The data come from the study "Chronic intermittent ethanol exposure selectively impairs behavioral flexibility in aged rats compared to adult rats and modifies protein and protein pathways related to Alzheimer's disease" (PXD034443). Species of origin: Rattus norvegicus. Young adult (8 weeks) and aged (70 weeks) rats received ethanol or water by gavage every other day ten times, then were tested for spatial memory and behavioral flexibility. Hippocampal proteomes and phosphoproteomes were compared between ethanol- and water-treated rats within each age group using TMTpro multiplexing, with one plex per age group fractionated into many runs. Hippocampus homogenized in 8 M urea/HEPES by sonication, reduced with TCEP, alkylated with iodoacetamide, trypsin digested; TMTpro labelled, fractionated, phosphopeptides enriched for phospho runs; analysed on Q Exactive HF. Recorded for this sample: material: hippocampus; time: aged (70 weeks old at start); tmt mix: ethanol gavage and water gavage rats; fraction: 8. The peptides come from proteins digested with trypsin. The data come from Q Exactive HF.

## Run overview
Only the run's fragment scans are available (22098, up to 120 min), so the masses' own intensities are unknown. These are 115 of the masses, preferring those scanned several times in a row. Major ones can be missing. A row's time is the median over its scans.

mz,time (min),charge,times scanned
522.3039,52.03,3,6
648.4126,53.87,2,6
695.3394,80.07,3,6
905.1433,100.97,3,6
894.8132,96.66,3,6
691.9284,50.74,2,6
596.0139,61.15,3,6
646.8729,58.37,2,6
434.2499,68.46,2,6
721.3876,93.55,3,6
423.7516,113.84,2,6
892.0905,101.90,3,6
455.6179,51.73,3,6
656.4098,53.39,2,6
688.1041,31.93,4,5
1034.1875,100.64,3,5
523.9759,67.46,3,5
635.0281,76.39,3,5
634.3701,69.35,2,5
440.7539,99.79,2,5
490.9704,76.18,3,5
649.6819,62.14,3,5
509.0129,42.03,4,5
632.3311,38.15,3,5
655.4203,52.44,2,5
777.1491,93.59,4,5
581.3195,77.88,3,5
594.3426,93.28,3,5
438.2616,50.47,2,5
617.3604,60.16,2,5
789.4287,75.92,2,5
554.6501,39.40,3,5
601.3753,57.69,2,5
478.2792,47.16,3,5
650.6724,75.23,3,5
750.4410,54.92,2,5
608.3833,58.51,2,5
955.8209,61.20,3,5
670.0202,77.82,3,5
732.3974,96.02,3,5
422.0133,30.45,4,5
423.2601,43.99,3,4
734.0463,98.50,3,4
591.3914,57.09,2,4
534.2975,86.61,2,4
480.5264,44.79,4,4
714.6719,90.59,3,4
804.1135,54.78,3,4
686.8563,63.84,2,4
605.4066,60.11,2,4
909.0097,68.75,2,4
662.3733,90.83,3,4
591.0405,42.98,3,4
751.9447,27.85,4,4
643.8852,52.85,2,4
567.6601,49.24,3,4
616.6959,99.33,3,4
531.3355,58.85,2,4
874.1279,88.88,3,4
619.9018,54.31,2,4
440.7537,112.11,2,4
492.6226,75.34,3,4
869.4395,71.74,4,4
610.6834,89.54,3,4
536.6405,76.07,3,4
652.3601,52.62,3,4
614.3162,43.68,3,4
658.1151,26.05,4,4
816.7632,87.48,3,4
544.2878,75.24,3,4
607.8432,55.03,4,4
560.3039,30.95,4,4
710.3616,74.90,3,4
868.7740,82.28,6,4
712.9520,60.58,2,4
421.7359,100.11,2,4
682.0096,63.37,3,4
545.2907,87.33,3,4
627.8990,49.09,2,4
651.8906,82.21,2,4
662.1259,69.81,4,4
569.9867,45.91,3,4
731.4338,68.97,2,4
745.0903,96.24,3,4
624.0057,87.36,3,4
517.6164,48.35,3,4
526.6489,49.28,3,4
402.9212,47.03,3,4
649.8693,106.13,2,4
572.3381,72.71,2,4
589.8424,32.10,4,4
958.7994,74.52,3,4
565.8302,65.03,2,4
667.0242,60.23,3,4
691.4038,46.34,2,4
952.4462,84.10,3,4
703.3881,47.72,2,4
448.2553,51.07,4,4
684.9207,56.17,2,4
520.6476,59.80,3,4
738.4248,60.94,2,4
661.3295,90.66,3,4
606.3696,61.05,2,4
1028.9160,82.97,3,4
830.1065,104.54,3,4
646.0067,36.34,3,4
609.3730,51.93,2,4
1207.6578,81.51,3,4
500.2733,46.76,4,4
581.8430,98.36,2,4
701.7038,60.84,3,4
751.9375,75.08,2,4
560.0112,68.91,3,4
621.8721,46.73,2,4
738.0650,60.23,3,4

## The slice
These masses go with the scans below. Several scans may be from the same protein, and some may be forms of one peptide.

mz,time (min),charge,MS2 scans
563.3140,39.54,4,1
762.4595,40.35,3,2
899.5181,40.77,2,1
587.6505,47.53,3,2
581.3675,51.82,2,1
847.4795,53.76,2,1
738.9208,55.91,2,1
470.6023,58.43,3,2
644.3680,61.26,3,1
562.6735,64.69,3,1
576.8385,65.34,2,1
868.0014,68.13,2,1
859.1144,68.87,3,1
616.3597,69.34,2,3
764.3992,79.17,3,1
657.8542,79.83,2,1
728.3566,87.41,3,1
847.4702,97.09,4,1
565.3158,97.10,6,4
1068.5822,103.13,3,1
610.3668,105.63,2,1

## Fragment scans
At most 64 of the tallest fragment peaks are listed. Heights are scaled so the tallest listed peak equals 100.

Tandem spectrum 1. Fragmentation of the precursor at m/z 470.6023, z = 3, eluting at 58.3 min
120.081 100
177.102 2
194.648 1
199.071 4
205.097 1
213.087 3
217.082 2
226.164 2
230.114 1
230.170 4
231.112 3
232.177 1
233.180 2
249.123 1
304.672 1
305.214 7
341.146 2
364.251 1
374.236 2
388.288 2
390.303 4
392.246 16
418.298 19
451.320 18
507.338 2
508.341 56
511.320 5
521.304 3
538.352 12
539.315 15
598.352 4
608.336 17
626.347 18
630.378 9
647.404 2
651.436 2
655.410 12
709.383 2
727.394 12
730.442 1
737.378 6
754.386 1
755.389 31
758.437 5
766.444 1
Possible sequences:
* [+304.2071]-SFSEFGK[+304.2071] (firm)
Assigned peaks: 120.081: imm(F) | 177.102: int FG-CO | 199.071: int SE-H2O | 205.097: int FG | 217.082: int SE | 226.164: y1++ | 305.214: tag ion | 364.251: a1 | 392.246: b1 | 451.320: y1 | 508.341: y2 | 511.320: a2 | 521.304: b2-H2O | 539.315: b2 | 598.352: a3 | 608.336: b3-H2O | 626.347: b3 | 655.410: y3 | 727.394: a4 | 737.378: b4-H2O | 755.389: b4 | 766.444: y4-H2O

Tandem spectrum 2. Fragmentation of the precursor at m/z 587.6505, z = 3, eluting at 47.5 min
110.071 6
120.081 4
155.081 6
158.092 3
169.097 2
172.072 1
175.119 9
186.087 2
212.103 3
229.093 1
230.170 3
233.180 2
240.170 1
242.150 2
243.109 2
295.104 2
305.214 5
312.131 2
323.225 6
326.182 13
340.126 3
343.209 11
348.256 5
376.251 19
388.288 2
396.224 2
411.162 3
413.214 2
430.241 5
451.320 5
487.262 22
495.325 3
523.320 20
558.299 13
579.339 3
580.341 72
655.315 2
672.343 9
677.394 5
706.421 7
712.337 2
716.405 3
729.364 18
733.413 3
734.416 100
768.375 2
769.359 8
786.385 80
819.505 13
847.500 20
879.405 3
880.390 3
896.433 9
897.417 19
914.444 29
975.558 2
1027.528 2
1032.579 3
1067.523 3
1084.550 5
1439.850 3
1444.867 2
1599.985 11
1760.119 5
Possible sequences:
* [+304.2071]-AFGPGLQGGNAGSPAR (firm)
Assigned peaks: 120.081: imm(F) | 155.081: int GP | 158.092: y1-NH3 | 169.097: int PA | 172.072: int GN | 175.119: y1 | 186.087: int QG | 212.103: int GPG | 229.093: int GGN | 242.150: int LQ | 243.109: int QGG | 305.214: tag ion | 326.182: y3-NH3 | 343.209: y3 | 348.256: a1 | 376.251: b1 | 396.224: int PGLQ | 413.214: y4-NH3 | 430.241: y4 | 487.262: y5 | 495.325: a2 | 523.320: b2 | 558.299: y6 | 580.341: b3 | 655.315: y7-NH3 | 672.343: y7 | 677.394: b4 | 706.421: a5 | 712.337: y8-NH3 | 716.405: b5-H2O | 729.364: y8 | 734.416: b5 | 768.375: y9-H2O | 769.359: y9-NH3 | 786.385: y9 | 819.505: a6 | 847.500: b6 | 896.433: y10-H2O | 897.417: y10-NH3 | 914.444: y10 | 975.558: b7 | 1027.528: y11 | 1032.579: b8 | 1067.523: y12-NH3 | 1084.550: y12

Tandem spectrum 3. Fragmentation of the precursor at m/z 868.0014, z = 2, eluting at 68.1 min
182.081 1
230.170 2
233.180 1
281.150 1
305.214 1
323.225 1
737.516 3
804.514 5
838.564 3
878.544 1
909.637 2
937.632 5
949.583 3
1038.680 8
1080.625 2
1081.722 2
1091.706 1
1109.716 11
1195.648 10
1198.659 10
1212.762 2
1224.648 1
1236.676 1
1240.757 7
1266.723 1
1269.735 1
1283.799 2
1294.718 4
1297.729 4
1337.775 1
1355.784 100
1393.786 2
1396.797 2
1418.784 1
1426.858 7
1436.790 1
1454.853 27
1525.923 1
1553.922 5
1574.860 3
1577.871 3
Possible sequences:
* [+304.2071]-K[+304.2071]TVTAMDVVY (firm)
Assigned peaks: 182.081: y1 | 281.150: y2 | 305.214: tag ion | 737.516: b1 | 838.564: b2 | 909.637: a3 | 937.632: b3 | 1038.680: b4 | 1081.722: a5 | 1091.706: b5-H2O | 1109.716: b5 | 1212.762: a6 | 1240.757: b6 | 1337.775: b7-H2O | 1355.784: b7 | 1426.858: a8 | 1454.853: b8 | 1525.923: a9 | 1553.922: b9

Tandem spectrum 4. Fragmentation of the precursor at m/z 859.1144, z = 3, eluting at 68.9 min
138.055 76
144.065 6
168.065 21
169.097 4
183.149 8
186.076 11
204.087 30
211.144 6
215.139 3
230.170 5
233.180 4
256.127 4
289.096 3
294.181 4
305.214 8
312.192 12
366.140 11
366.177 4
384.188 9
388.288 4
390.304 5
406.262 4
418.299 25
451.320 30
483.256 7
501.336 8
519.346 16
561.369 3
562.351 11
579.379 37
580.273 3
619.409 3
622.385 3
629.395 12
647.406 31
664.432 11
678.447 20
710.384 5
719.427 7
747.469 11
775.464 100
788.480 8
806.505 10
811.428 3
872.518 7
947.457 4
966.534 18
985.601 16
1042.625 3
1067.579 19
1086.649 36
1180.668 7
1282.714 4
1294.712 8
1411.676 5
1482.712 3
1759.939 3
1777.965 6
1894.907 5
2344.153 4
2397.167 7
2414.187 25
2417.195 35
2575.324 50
Possible sequences:
* [+304.2071]-TVFEALQAPAC[+57.0215]HENMVK[+304.2071] + a sodium ion in place of a proton (+21.982 Da) (site open) (speculative)
Assigned peaks: 305.214: tag ion | 406.262: b1 | 451.320: y1 | 1411.676: y9 | 1482.712: y10 | 1894.907: b14 | 2575.324: prec

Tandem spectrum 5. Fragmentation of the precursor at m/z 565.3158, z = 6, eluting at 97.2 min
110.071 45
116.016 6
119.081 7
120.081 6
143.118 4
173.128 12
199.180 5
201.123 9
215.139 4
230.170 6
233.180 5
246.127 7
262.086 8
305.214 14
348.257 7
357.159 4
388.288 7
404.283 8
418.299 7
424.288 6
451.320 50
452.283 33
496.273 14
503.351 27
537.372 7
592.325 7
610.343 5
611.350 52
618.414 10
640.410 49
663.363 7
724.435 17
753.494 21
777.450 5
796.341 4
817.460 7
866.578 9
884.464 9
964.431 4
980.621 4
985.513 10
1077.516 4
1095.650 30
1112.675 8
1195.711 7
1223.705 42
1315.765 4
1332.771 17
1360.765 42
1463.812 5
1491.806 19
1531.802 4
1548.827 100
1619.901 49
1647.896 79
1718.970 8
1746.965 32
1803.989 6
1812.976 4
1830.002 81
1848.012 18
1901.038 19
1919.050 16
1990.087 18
Possible sequences:
* [+304.2071]-VVHLLNDQHMGVVTAAVSLITC[+57.0215]LC[+57.0215]K[+304.2071] (firm)
Assigned peaks: 110.071: imm(H) | 173.128: int VT-CO | 201.123: int VT | 215.139: int IT | 262.086: int TC[+57.0215] | 305.214: tag ion | 404.283: b1 | 451.320: y1 | 503.351: b2 | 611.350: y2 | 640.410: b3 | 724.435: y3 | 753.494: b4 | 866.578: b5 | 884.464: y4 | 980.621: b6 | 985.513: y5 | 1095.650: b7 | 1195.711: a8 | 1223.705: b8 | 1332.771: a9 | 1360.765: b9 | 1463.812: a10 | 1491.806: b10 | 1531.802: b11-NH3 | 1548.827: b11 | 1619.901: a12 | 1647.896: b12 | 1718.970: a13 | 1746.965: b13 | 1830.002: b14-H2O | 1848.012: b14 | 1901.038: b15-H2O | 1919.050: b15 | 1990.087: b16

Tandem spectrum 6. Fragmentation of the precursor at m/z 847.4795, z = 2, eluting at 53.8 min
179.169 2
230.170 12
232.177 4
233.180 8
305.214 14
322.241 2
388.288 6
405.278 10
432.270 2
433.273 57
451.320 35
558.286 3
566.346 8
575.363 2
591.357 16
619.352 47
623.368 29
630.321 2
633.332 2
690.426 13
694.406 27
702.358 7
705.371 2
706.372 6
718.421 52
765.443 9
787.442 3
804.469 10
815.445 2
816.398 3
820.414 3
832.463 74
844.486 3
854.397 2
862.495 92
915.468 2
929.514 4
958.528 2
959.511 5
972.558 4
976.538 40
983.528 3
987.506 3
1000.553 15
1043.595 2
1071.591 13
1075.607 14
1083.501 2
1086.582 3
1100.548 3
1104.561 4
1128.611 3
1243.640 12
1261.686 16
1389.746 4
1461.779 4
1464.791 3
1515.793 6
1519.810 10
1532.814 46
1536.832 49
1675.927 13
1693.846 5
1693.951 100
Possible sequences:
* [+304.2071]-QWVNPAAGDK[+304.2071] (firm)
Assigned peaks: 305.214: tag ion | 405.278: a1 | 433.273: b1 | 451.320: y1 | 566.346: y2 | 591.357: a2 | 619.352: b2 | 623.368: y3 | 690.426: a3 | 694.406: y4 | 718.421: b3 | 765.443: y5 | 804.469: a4 | 832.463: b4 | 844.486: y6-H2O | 862.495: y6 | 929.514: b5 | 958.528: y7-H2O | 959.511: y7-NH3 | 972.558: a6 | 976.538: y7 | 983.528: b6-NH3 | 1000.553: b6 | 1043.595: a7 | 1071.591: b7 | 1075.607: y8 | 1128.611: b8 | 1243.640: b9 | 1261.686: y9 | 1693.951: prec

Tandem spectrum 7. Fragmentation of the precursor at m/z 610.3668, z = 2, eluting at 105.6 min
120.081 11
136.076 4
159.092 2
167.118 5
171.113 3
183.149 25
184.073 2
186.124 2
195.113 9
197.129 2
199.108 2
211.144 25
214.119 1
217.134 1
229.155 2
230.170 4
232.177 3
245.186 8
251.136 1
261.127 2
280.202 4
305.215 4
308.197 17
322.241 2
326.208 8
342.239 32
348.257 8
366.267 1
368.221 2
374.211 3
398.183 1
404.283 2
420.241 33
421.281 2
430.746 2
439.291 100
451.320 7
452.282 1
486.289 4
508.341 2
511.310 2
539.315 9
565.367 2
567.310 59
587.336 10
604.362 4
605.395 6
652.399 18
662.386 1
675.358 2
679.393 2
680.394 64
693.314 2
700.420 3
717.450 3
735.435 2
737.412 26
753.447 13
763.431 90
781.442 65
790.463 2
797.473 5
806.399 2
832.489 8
Possible sequences:
* [+304.2071]-DFLTPPLL (firm)
Assigned peaks: 120.081: imm(F) | 167.118: int PP-CO | 171.113: int TP-CO | 183.149: int PL-CO | 195.113: int PP | 199.108: int TP | 211.144: int PL | 245.186: y2 | 305.215: tag ion | 308.197: int PPL | 342.239: y3 | 420.241: b1 | 421.281: y4-H2O | 439.291: y4 | 539.315: a2 | 567.310: b2 | 652.399: a3 | 662.386: b3-H2O | 680.394: b3 | 753.447: a4 | 763.431: b4-H2O | 781.442: b4

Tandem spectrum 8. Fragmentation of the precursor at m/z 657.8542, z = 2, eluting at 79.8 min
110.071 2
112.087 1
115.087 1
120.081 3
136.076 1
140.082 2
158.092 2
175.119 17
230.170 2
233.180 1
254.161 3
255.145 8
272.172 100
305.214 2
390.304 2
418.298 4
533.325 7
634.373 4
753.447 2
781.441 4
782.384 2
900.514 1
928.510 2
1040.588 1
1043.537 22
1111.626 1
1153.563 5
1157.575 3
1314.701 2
Possible sequences:
* [+304.2071]-LDTFFDPR (firm)
Assigned peaks: 112.087: imm(R-NH3) | 120.081: imm(F) | 158.092: y1-NH3 | 175.119: y1 | 254.161: y2-H2O | 255.145: y2-NH3 | 272.172: y2 | 305.214: tag ion | 390.304: a1 | 418.298: b1 | 533.325: b2 | 634.373: b3 | 753.447: a4 | 781.441: b4 | 782.384: y6 | 900.514: a5 | 928.510: b5 | 1043.537: b6 | 1314.701: prec

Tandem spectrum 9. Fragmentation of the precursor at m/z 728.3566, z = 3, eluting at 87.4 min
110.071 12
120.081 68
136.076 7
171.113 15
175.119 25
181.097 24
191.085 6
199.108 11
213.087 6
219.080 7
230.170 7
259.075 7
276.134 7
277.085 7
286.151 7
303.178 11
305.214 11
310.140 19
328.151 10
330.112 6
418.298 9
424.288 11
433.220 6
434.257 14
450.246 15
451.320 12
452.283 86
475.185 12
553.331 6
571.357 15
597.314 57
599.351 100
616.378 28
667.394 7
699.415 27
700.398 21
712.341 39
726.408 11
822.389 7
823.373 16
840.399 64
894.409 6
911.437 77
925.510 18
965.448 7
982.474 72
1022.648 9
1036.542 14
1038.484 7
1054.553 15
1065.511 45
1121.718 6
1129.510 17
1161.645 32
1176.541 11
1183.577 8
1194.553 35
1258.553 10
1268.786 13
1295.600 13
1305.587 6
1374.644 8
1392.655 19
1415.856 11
Possible sequences:
* [+304.2071]-FFQPTEM[+15.9949]AAQDFFQR (firm)
Assigned peaks: 120.081: imm(F) | 171.113: int PT-CO | 175.119: y1 | 181.097: int PT-H2O | 191.085: int M[+15.9949]A-CO | 199.108: int PT | 219.080: int M[+15.9949]A | 259.075: int EM[+15.9949]-H2O | 276.134: int FQ | 277.085: int EM[+15.9949] | 286.151: y2-NH3 | 303.178: y2 | 305.214: tag ion | 310.140: int PTE-H2O | 328.151: int PTE | 424.288: a1 | 433.220: y3-NH3 | 450.246: y3 | 452.283: b1 | 475.185: int PTEM[+15.9949] | 571.357: a2 | 597.314: y4 | 599.351: b2 | 699.415: a3 | 712.341: y5 | 822.389: y6-H2O | 823.373: y6-NH3 | 840.399: y6 | 894.409: y7-NH3 | 911.437: y7 | 925.510: b5 | 965.448: y8-NH3 | 982.474: y8 | 1036.542: b6-H2O | 1054.553: b6 | 1065.511: y9-CH4SO | 1129.510: y9 | 1183.577: b7-H2O | 1194.553: y10-CH4SO | 1258.553: y10 | 1295.600: y11-CH4SO | 1392.655: y12-CH4SO

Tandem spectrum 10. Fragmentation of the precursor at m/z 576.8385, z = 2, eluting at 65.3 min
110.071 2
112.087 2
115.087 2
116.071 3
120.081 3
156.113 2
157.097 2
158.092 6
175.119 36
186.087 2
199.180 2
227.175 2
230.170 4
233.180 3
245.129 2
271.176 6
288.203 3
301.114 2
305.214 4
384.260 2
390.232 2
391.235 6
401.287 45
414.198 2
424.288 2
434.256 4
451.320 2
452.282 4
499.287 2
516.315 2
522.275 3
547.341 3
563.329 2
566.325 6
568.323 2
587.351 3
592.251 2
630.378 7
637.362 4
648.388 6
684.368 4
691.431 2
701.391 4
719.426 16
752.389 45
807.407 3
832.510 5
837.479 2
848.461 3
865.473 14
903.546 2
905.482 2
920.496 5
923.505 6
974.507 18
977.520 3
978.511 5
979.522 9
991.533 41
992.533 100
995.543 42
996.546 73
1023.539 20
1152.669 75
Possible sequences:
* [+304.2071]-FNADLLR (firm)
Assigned peaks: 112.087: imm(R-NH3) | 120.081: imm(F) | 158.092: y1-NH3 | 175.119: y1 | 271.176: y2-NH3 | 288.203: y2 | 301.114: int NAD | 305.214: tag ion | 384.260: y3-NH3 | 401.287: y3 | 414.198: int NADL | 424.288: a1 | 452.282: b1 | 499.287: y4-NH3 | 516.315: y4 | 566.325: b2 | 568.323: prec-NH3++ | 587.351: y5 | 637.362: b3 | 684.368: y6-NH3 | 701.391: y6 | 752.389: b4 | 837.479: a5 | 865.473: b5 | 1152.669: prec

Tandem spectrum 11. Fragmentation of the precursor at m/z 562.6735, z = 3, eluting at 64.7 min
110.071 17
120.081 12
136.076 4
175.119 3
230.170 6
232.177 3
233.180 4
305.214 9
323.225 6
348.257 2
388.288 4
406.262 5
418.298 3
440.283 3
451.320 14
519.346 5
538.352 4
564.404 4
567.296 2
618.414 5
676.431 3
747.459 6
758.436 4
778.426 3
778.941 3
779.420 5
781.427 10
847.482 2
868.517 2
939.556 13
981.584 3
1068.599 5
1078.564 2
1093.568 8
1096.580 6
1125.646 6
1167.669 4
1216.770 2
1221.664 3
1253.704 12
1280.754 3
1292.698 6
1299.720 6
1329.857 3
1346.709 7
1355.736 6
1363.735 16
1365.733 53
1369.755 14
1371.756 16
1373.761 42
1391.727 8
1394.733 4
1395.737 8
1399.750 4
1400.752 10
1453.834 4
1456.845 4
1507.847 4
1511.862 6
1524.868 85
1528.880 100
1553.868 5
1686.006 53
Possible sequences: not identified

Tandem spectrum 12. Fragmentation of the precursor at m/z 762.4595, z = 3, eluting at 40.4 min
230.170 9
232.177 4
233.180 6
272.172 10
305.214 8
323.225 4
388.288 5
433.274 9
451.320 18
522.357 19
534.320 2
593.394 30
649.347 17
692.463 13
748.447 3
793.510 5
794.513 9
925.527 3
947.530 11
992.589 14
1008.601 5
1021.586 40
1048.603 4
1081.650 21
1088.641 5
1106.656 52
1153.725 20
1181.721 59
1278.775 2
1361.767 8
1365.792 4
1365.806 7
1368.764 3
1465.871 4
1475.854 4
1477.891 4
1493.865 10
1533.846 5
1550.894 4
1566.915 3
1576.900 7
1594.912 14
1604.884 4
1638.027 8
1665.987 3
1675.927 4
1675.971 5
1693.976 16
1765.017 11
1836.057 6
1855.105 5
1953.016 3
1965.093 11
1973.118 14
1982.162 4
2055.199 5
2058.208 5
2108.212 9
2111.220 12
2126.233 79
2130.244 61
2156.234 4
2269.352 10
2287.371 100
Possible sequences:
* [+304.2071]-QTDK[+304.2071]VPSQTVAAK[+304.2071] (firm)
Assigned peaks: 305.214: tag ion | 433.274: b1 | 451.320: y1 | 522.357: y2 | 534.320: b2 | 593.394: y3 | 649.347: b3 | 692.463: y4 | 793.510: y5 | 1008.601: y7 | 1081.650: b4 | 1836.057: y12-NH3

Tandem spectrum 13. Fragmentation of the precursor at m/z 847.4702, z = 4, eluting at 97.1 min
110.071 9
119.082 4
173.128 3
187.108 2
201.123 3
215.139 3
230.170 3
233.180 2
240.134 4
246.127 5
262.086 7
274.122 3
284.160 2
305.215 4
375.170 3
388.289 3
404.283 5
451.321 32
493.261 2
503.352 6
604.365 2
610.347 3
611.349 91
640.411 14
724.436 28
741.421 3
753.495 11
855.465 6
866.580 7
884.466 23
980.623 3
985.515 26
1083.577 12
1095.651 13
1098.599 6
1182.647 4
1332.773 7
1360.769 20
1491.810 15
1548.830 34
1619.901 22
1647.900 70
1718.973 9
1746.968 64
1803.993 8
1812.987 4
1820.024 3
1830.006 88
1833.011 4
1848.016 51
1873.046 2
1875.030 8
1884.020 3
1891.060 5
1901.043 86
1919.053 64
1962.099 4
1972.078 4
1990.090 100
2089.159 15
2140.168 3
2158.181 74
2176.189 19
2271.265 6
The same neutral mass as scan 5, in a different charge state and at about the same time. Recurring here: scan 5's b14, b15, b16, y1, y2, y3, y4 and y5.
Possible sequences:
* [+304.2071]-VVHLLNDQHMGVVTAAVSLITC[+57.0215]LC[+57.0215]K[+304.2071] (firm)
Assigned peaks: 110.071: imm(H) | 173.128: int VT-CO | 187.108: int VS | 201.123: int VT | 215.139: int IT | 246.127: int C[+57.0215]L-CO | 262.086: int TC[+57.0215] | 274.122: int C[+57.0215]L | 305.215: tag ion | 375.170: int ITC[+57.0215] | 404.283: b1 | 451.321: y1 | 493.261: y5++ | 503.352: b2 | 611.349: y2 | 640.411: b3 | 724.436: y3 | 753.495: b4 | 866.580: b5 | 884.466: y4 | 980.623: b6 | 985.515: y5 | 1095.651: b7 | 1098.599: y6 | 1332.773: a9 | 1360.769: b9 | 1491.810: b10 | 1548.830: b11 | 1619.901: a12 | 1647.900: b12 | 1718.973: a13 | 1746.968: b13 | 1820.024: a14 | 1830.006: b14-H2O | 1848.016: b14 | 1891.060: a15 | 1901.043: b15-H2O | 1919.053: b15 | 1962.099: a16 | 1972.078: b16-H2O | 1990.090: b16 | 2089.159: b17 | 2158.181: b18-H2O | 2176.189: b18 | 2271.265: b19-H2O

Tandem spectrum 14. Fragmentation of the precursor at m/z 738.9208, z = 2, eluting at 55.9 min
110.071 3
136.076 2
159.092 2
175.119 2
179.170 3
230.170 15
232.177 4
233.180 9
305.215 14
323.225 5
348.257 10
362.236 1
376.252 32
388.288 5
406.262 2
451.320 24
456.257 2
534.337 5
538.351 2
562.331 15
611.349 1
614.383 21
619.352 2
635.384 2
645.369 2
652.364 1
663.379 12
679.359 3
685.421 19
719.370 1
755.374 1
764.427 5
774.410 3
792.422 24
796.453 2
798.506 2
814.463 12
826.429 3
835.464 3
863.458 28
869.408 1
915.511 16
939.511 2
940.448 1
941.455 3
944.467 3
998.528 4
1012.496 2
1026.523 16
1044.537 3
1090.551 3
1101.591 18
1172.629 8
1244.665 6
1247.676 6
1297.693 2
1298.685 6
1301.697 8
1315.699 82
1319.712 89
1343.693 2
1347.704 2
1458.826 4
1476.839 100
Possible sequences:
* [+304.2071]-AWTEAYK[+304.2071] (firm)
Assigned peaks: 136.076: imm(Y) | 159.092: imm(W) | 305.215: tag ion | 348.257: a1 | 376.252: b1 | 451.320: y1 | 534.337: a2 | 562.331: b2 | 614.383: y2 | 635.384: a3 | 645.369: b3-H2O | 663.379: b3 | 685.421: y3 | 764.427: a4 | 774.410: b4-H2O | 792.422: b4 | 796.453: y4-H2O | 814.463: y4 | 835.464: a5 | 863.458: b5 | 915.511: y5 | 998.528: a6 | 1026.523: b6 | 1101.591: y6 | 1476.839: prec

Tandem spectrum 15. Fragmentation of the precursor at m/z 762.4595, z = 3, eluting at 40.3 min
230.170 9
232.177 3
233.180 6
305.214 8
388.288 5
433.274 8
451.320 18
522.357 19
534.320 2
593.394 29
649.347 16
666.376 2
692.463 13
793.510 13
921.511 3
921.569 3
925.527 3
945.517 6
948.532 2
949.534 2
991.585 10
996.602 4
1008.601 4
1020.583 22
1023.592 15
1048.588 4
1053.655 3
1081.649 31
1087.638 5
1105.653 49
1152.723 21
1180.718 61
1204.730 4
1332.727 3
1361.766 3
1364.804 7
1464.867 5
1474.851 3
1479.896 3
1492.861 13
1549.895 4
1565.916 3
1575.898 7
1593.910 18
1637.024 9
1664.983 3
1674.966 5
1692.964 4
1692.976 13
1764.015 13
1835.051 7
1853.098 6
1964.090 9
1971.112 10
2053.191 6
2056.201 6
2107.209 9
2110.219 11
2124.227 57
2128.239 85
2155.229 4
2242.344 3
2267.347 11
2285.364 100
Same precursor as scan 12 and at about the same time. Shared peaks include scan 12's b3, b4, y1, y2, y3, y4, y5 and y7.
Possible sequences:
* [+304.2071]-QTDK[+304.2071]VPSQTVAAK[+304.2071] (firm)
Assigned peaks: 305.214: tag ion | 433.274: b1 | 451.320: y1 | 522.357: y2 | 534.320: b2 | 593.394: y3 | 649.347: b3 | 692.463: y4 | 793.510: y5 | 921.569: y6 | 1008.601: y7 | 1053.655: a4 | 1081.649: b4 | 1087.638: y8-H2O | 1105.653: y8 | 1152.723: a5 | 1180.718: b5 | 1204.730: y9 | 1364.804: b7 | 1464.867: a8 | 1474.851: b8-H2O | 1492.861: b8 | 1565.916: a9 | 1575.898: b9-H2O | 1593.910: b9 | 1637.024: y10 | 1664.983: a10 | 1674.966: b10-H2O | 1692.976: b10 | 1764.015: b11 | 1835.051: b12 | 1853.098: y12 | 2285.364: prec

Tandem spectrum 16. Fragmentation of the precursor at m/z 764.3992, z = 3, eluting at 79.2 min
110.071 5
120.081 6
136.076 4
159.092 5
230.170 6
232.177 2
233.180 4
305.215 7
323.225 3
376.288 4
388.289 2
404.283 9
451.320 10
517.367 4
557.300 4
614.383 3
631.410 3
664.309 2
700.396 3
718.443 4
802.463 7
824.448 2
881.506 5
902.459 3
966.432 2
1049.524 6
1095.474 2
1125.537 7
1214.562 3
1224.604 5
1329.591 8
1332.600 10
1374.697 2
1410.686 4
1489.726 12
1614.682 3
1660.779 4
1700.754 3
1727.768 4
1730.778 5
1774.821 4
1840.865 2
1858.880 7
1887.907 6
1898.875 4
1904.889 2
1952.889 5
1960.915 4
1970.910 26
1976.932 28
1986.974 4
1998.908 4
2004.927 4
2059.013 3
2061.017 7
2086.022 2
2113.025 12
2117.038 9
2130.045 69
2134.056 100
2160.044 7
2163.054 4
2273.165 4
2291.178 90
Possible sequences:
* [+304.2071]-VLNSYWVGEDSTYK[+304.2071] plus a sodium ion in place of a proton (+21.982 Da), site not determined (good)
Assigned peaks: 136.076: imm(Y) | 159.092: imm(W) | 305.215: tag ion | 376.288: a1 | 404.283: b1 | 451.320: y1 | 517.367: b2 | 614.383: y2 | 631.410: b3 | 718.443: b4 | 802.463: y4 | 881.506: b5 | 1125.537: y7 | 1224.604: y8 | 1374.697: b9 | 1410.686: y9 | 1489.726: b10 | 1660.779: y11 | 1774.821: y12 | 1840.865: b13 | 1887.907: y13 | 2291.178: prec

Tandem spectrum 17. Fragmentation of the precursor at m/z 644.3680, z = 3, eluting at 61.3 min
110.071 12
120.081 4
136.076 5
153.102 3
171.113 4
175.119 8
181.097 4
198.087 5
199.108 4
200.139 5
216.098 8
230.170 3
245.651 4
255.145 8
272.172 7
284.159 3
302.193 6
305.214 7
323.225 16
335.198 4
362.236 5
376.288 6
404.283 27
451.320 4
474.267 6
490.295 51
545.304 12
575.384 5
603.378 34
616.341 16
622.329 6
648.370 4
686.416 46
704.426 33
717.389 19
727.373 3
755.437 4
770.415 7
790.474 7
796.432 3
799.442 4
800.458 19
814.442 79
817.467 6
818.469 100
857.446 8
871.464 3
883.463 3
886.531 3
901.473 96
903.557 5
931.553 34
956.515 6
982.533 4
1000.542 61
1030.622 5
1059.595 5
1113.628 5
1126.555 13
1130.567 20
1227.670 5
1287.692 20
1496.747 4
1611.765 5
Possible sequences:
* [+304.2071]-GQLTNIVSPTAATTPR (firm)
Assigned peaks: 171.113: int PT-CO | 175.119: y1 | 181.097: int PT-H2O | 198.087: int TN-H2O | 199.108: int PT | 216.098: int TN | 255.145: y2-NH3 | 272.172: y2 | 284.159: int VSP | 305.214: tag ion | 362.236: b1 | 474.267: y4 | 490.295: b2 | 545.304: y5 | 575.384: a3 | 603.378: b3 | 616.341: y6 | 686.416: b4-H2O | 704.426: b4 | 717.389: y7 | 790.474: a5 | 796.432: y8-H2O | 800.458: b5-H2O | 814.442: y8 | 818.469: b5 | 883.463: y9-H2O | 901.473: y9 | 903.557: a6 | 931.553: b6 | 982.533: y10-H2O | 1000.542: y10 | 1030.622: b7 | 1113.628: y11 | 1227.670: y12

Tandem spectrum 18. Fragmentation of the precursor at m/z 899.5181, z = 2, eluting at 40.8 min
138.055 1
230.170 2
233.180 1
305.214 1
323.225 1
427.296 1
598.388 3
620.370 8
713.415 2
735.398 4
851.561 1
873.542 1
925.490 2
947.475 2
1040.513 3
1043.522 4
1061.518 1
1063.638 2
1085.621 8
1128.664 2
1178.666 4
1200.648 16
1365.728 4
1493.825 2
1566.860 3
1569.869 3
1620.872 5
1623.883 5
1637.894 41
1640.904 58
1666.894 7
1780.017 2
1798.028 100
Possible sequences:
* [+304.2071]-K[+304.2071]NPDDFK[+304.2071] plus a sodium ion in place of a proton (+21.982 Da), site not determined (tentative)
Assigned peaks: 305.214: tag ion | 598.388: y2 | 713.415: y3 | 851.561: b2 | 947.475: y5 | 1061.518: y6 | 1085.621: b4 | 1200.648: b5 | 1798.028: prec

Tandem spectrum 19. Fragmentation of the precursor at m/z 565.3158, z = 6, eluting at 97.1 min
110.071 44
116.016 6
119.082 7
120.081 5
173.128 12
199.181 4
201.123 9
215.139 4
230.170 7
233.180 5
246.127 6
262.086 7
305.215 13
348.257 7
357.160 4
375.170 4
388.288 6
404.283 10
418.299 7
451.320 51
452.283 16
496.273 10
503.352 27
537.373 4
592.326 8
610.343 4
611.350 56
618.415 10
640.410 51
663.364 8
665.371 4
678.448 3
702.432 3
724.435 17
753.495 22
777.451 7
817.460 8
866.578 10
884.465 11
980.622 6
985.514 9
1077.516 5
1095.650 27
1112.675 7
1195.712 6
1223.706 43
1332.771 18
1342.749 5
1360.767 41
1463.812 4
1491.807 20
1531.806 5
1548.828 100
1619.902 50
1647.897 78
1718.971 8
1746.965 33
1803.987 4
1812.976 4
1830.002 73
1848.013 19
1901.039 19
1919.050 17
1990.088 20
Same precursor as scan 5 and at about the same time. The peaks in common include scan 5's b14, b15, b16, y1, y2, y3, y4 and y5.
Possible sequences:
* [+304.2071]-VVHLLNDQHMGVVTAAVSLITC[+57.0215]LC[+57.0215]K[+304.2071] (firm)
Assigned peaks: 110.071: imm(H) | 173.128: int VT-CO | 201.123: int VT | 215.139: int IT | 262.086: int TC[+57.0215] | 305.215: tag ion | 357.160: int ITC[+57.0215]-H2O | 375.170: int ITC[+57.0215] | 404.283: b1 | 451.320: y1 | 503.352: b2 | 611.350: y2 | 640.410: b3 | 724.435: y3 | 753.495: b4 | 866.578: b5 | 884.465: y4 | 980.622: b6 | 985.514: y5 | 1095.650: b7 | 1195.712: a8 | 1223.706: b8 | 1332.771: a9 | 1342.749: b9-H2O | 1360.767: b9 | 1463.812: a10 | 1491.807: b10 | 1531.806: b11-NH3 | 1548.828: b11 | 1619.902: a12 | 1647.897: b12 | 1718.971: a13 | 1746.965: b13 | 1830.002: b14-H2O | 1848.013: b14 | 1901.039: b15-H2O | 1919.050: b15 | 1990.088: b16

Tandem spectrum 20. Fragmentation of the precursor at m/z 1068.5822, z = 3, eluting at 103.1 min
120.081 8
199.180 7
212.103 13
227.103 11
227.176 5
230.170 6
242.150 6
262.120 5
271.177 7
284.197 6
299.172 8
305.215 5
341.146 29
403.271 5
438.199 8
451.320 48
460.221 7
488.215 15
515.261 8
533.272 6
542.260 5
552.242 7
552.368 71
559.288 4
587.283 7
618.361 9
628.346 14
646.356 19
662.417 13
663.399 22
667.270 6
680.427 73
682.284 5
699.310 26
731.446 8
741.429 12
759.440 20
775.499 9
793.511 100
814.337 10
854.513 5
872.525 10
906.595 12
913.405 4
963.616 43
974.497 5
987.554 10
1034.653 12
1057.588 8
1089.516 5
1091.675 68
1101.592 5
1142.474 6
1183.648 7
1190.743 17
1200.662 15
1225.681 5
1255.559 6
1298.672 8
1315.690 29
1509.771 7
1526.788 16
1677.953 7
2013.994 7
Possible sequences:
* LLGFGSALLDNVDPNPENFVGAGIIQTK[+304.2071] (firm)
Assigned peaks: 120.081: imm(F) | 199.180: a2 | 212.103: int PN | 227.103: int PE | 227.176: b2 | 242.150: int IQ | 262.120: int NF | 284.197: b3 | 299.172: int GAGI | 305.215: tag ion | 341.146: int NPE | 438.199: int PNPE | 451.320: y1 | 488.215: int PENF | 552.242: int PNPEN | 552.368: y2 | 587.283: int PENFV | 618.361: a7 | 628.346: b7-H2O | 646.356: b7 | 662.417: y3-H2O | 663.399: y3-NH3 | 680.427: y3 | 699.310: int PNPENF | 731.446: a8 | 741.429: b8-H2O | 759.440: b8 | 775.499: y4-H2O | 793.511: y4 | 854.513: b9-H2O | 872.525: b9 | 906.595: y5 | 963.616: y6 | 987.554: b10 | 1034.653: y7 | 1091.675: y8 | 1101.592: b11 | 1190.743: y9 | 1200.662: b12 | 1298.672: b13-NH3 | 1315.690: b13 | 1509.771: b15-NH3 | 1526.788: b15 | 1677.953: y13 | 2013.994: b19

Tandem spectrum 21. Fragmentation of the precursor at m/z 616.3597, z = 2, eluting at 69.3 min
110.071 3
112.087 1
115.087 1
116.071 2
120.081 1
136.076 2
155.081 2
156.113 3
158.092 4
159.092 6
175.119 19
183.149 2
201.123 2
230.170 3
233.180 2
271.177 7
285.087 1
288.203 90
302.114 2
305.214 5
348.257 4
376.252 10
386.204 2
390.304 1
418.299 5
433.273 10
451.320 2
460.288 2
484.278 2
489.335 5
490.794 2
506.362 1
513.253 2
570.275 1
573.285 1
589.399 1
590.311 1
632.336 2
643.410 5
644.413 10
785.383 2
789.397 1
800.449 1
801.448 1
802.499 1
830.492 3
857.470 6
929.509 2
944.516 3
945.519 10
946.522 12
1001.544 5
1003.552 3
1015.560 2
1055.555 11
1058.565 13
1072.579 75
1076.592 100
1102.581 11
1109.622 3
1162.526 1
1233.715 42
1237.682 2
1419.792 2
Possible sequences:
* [+304.2071]-AGPIWDLR (firm)
Assigned peaks: 112.087: imm(R-NH3) | 158.092: y1-NH3 | 159.092: imm(W) | 175.119: y1 | 271.177: y2-NH3 | 288.203: y2 | 305.214: tag ion | 348.257: a1 | 376.252: b1 | 386.204: y3-NH3 | 433.273: b2 | 643.410: b4 | 944.516: b6

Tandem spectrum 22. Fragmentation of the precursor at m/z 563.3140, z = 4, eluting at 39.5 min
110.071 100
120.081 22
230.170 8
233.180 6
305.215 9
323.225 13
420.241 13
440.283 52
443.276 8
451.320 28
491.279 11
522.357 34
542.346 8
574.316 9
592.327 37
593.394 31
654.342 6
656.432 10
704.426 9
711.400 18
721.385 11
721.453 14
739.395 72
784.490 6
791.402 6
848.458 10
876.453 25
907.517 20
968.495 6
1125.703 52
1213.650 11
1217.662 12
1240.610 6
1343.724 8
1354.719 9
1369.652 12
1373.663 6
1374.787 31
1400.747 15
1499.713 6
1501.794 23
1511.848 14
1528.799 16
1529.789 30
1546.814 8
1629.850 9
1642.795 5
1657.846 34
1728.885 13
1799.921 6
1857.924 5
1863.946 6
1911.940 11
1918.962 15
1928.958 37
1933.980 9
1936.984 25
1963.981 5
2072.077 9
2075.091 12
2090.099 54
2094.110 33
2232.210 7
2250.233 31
Possible sequences: unknown

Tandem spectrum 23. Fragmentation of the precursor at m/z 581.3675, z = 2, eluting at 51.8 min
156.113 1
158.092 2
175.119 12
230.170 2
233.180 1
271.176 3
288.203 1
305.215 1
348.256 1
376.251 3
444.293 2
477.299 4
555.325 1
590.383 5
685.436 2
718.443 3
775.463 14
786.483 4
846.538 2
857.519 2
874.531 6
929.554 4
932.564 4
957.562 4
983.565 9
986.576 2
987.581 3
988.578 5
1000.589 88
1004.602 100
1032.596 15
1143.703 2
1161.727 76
Possible sequences:
* [+304.2071]-ATIQGVLR (firm)
Assigned peaks: 158.092: y1-NH3 | 175.119: y1 | 271.176: y2-NH3 | 288.203: y2 | 305.215: tag ion | 348.256: a1 | 376.251: b1 | 444.293: y4 | 477.299: b2 | 555.325: y5-NH3 | 590.383: b3 | 685.436: y6 | 718.443: b4 | 775.463: b5 | 786.483: y7 | 846.538: a6 | 874.531: b6 | 1161.727: prec

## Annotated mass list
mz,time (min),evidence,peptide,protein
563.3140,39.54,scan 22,no label,-
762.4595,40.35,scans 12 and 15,[+304.2071]-QTDK[+304.2071]VPSQTVAAK[+304.2071],Top2b
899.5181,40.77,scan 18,[+304.2071]-K[+304.2071]NPDDFK[+304.2071] with a sodium ion in place of a proton (+21.982 Da) (unlocalised) (only a guess),"Ap2a1, if the peptide is right"
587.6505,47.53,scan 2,[+304.2071]-AFGPGLQGGNAGSPAR,Flna
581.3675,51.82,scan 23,[+304.2071]-ATIQGVLR,Ap2a1
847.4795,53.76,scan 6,[+304.2071]-QWVNPAAGDK[+304.2071],Hp
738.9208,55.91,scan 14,[+304.2071]-AWTEAYK[+304.2071],Brinp1
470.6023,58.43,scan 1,[+304.2071]-SFSEFGK[+304.2071],Hnrnpr
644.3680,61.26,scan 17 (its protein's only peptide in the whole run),[+304.2071]-GQLTNIVSPTAATTPR,Nav1 (rests on one peptide)
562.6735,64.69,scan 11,no label,-
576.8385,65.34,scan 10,[+304.2071]-FNADLLR,Brinp1
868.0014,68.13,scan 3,[+304.2071]-K[+304.2071]TVTAMDVVY,H4c2
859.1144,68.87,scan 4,[+304.2071]-TVFEALQAPAC[+57.0215]HENMVK[+304.2071] with a sodium ion in place of a proton (+21.982 Da) (unlocalised) (only a guess),"Ap2a1, if the peptide is right"
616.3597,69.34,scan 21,[+304.2071]-AGPIWDLR,Hnrnpr
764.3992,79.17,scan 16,"[+304.2071]-VLNSYWVGEDSTYK[+304.2071], carrying a sodium ion in place of a proton (+21.982 Da) at an undetermined site",Rpl15
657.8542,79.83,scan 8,[+304.2071]-LDTFFDPR,a variant or close relative of Brinp1
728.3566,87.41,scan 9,[+304.2071]-FFQPTEM[+15.9949]AAQDFFQR,Ap2a1
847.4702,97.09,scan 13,[+304.2071]-VVHLLNDQHMGVVTAAVSLITC[+57.0215]LC[+57.0215]K[+304.2071],Ap2a1
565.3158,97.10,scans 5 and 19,[+304.2071]-VVHLLNDQHMGVVTAAVSLITC[+57.0215]LC[+57.0215]K[+304.2071],Ap2a1
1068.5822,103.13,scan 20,LLGFGSALLDNVDPNPENFVGAGIIQTK[+304.2071],Ap2a1
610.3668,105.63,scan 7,[+304.2071]-DFLTPPLL,Ap2a1

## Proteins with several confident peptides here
- Scans 1 and 21: 2 peptides of Heterogeneous nuclear ribonucleoprotein Q (Hnrnpr, Q566E4). These scans cover residues 188-195 and 360-366 of its 632 residues.
- Scans 5, 7, 9, 13, 19, 20 and 23: 5 peptides of AP-2 complex subunit alpha (Ap2a1, A0A8I6A4J2). These scans cover residues 227-251, 592-599, 873-880, 904-918 and 948-975 of its 1017 residues. Scans 4 and 18 may belong here too.
- Scans 8, 10 and 14: 3 peptides of BMP/retinoic acid-inducible neural-specific protein 1 (Brinp1, Q925T8) or of its close relatives.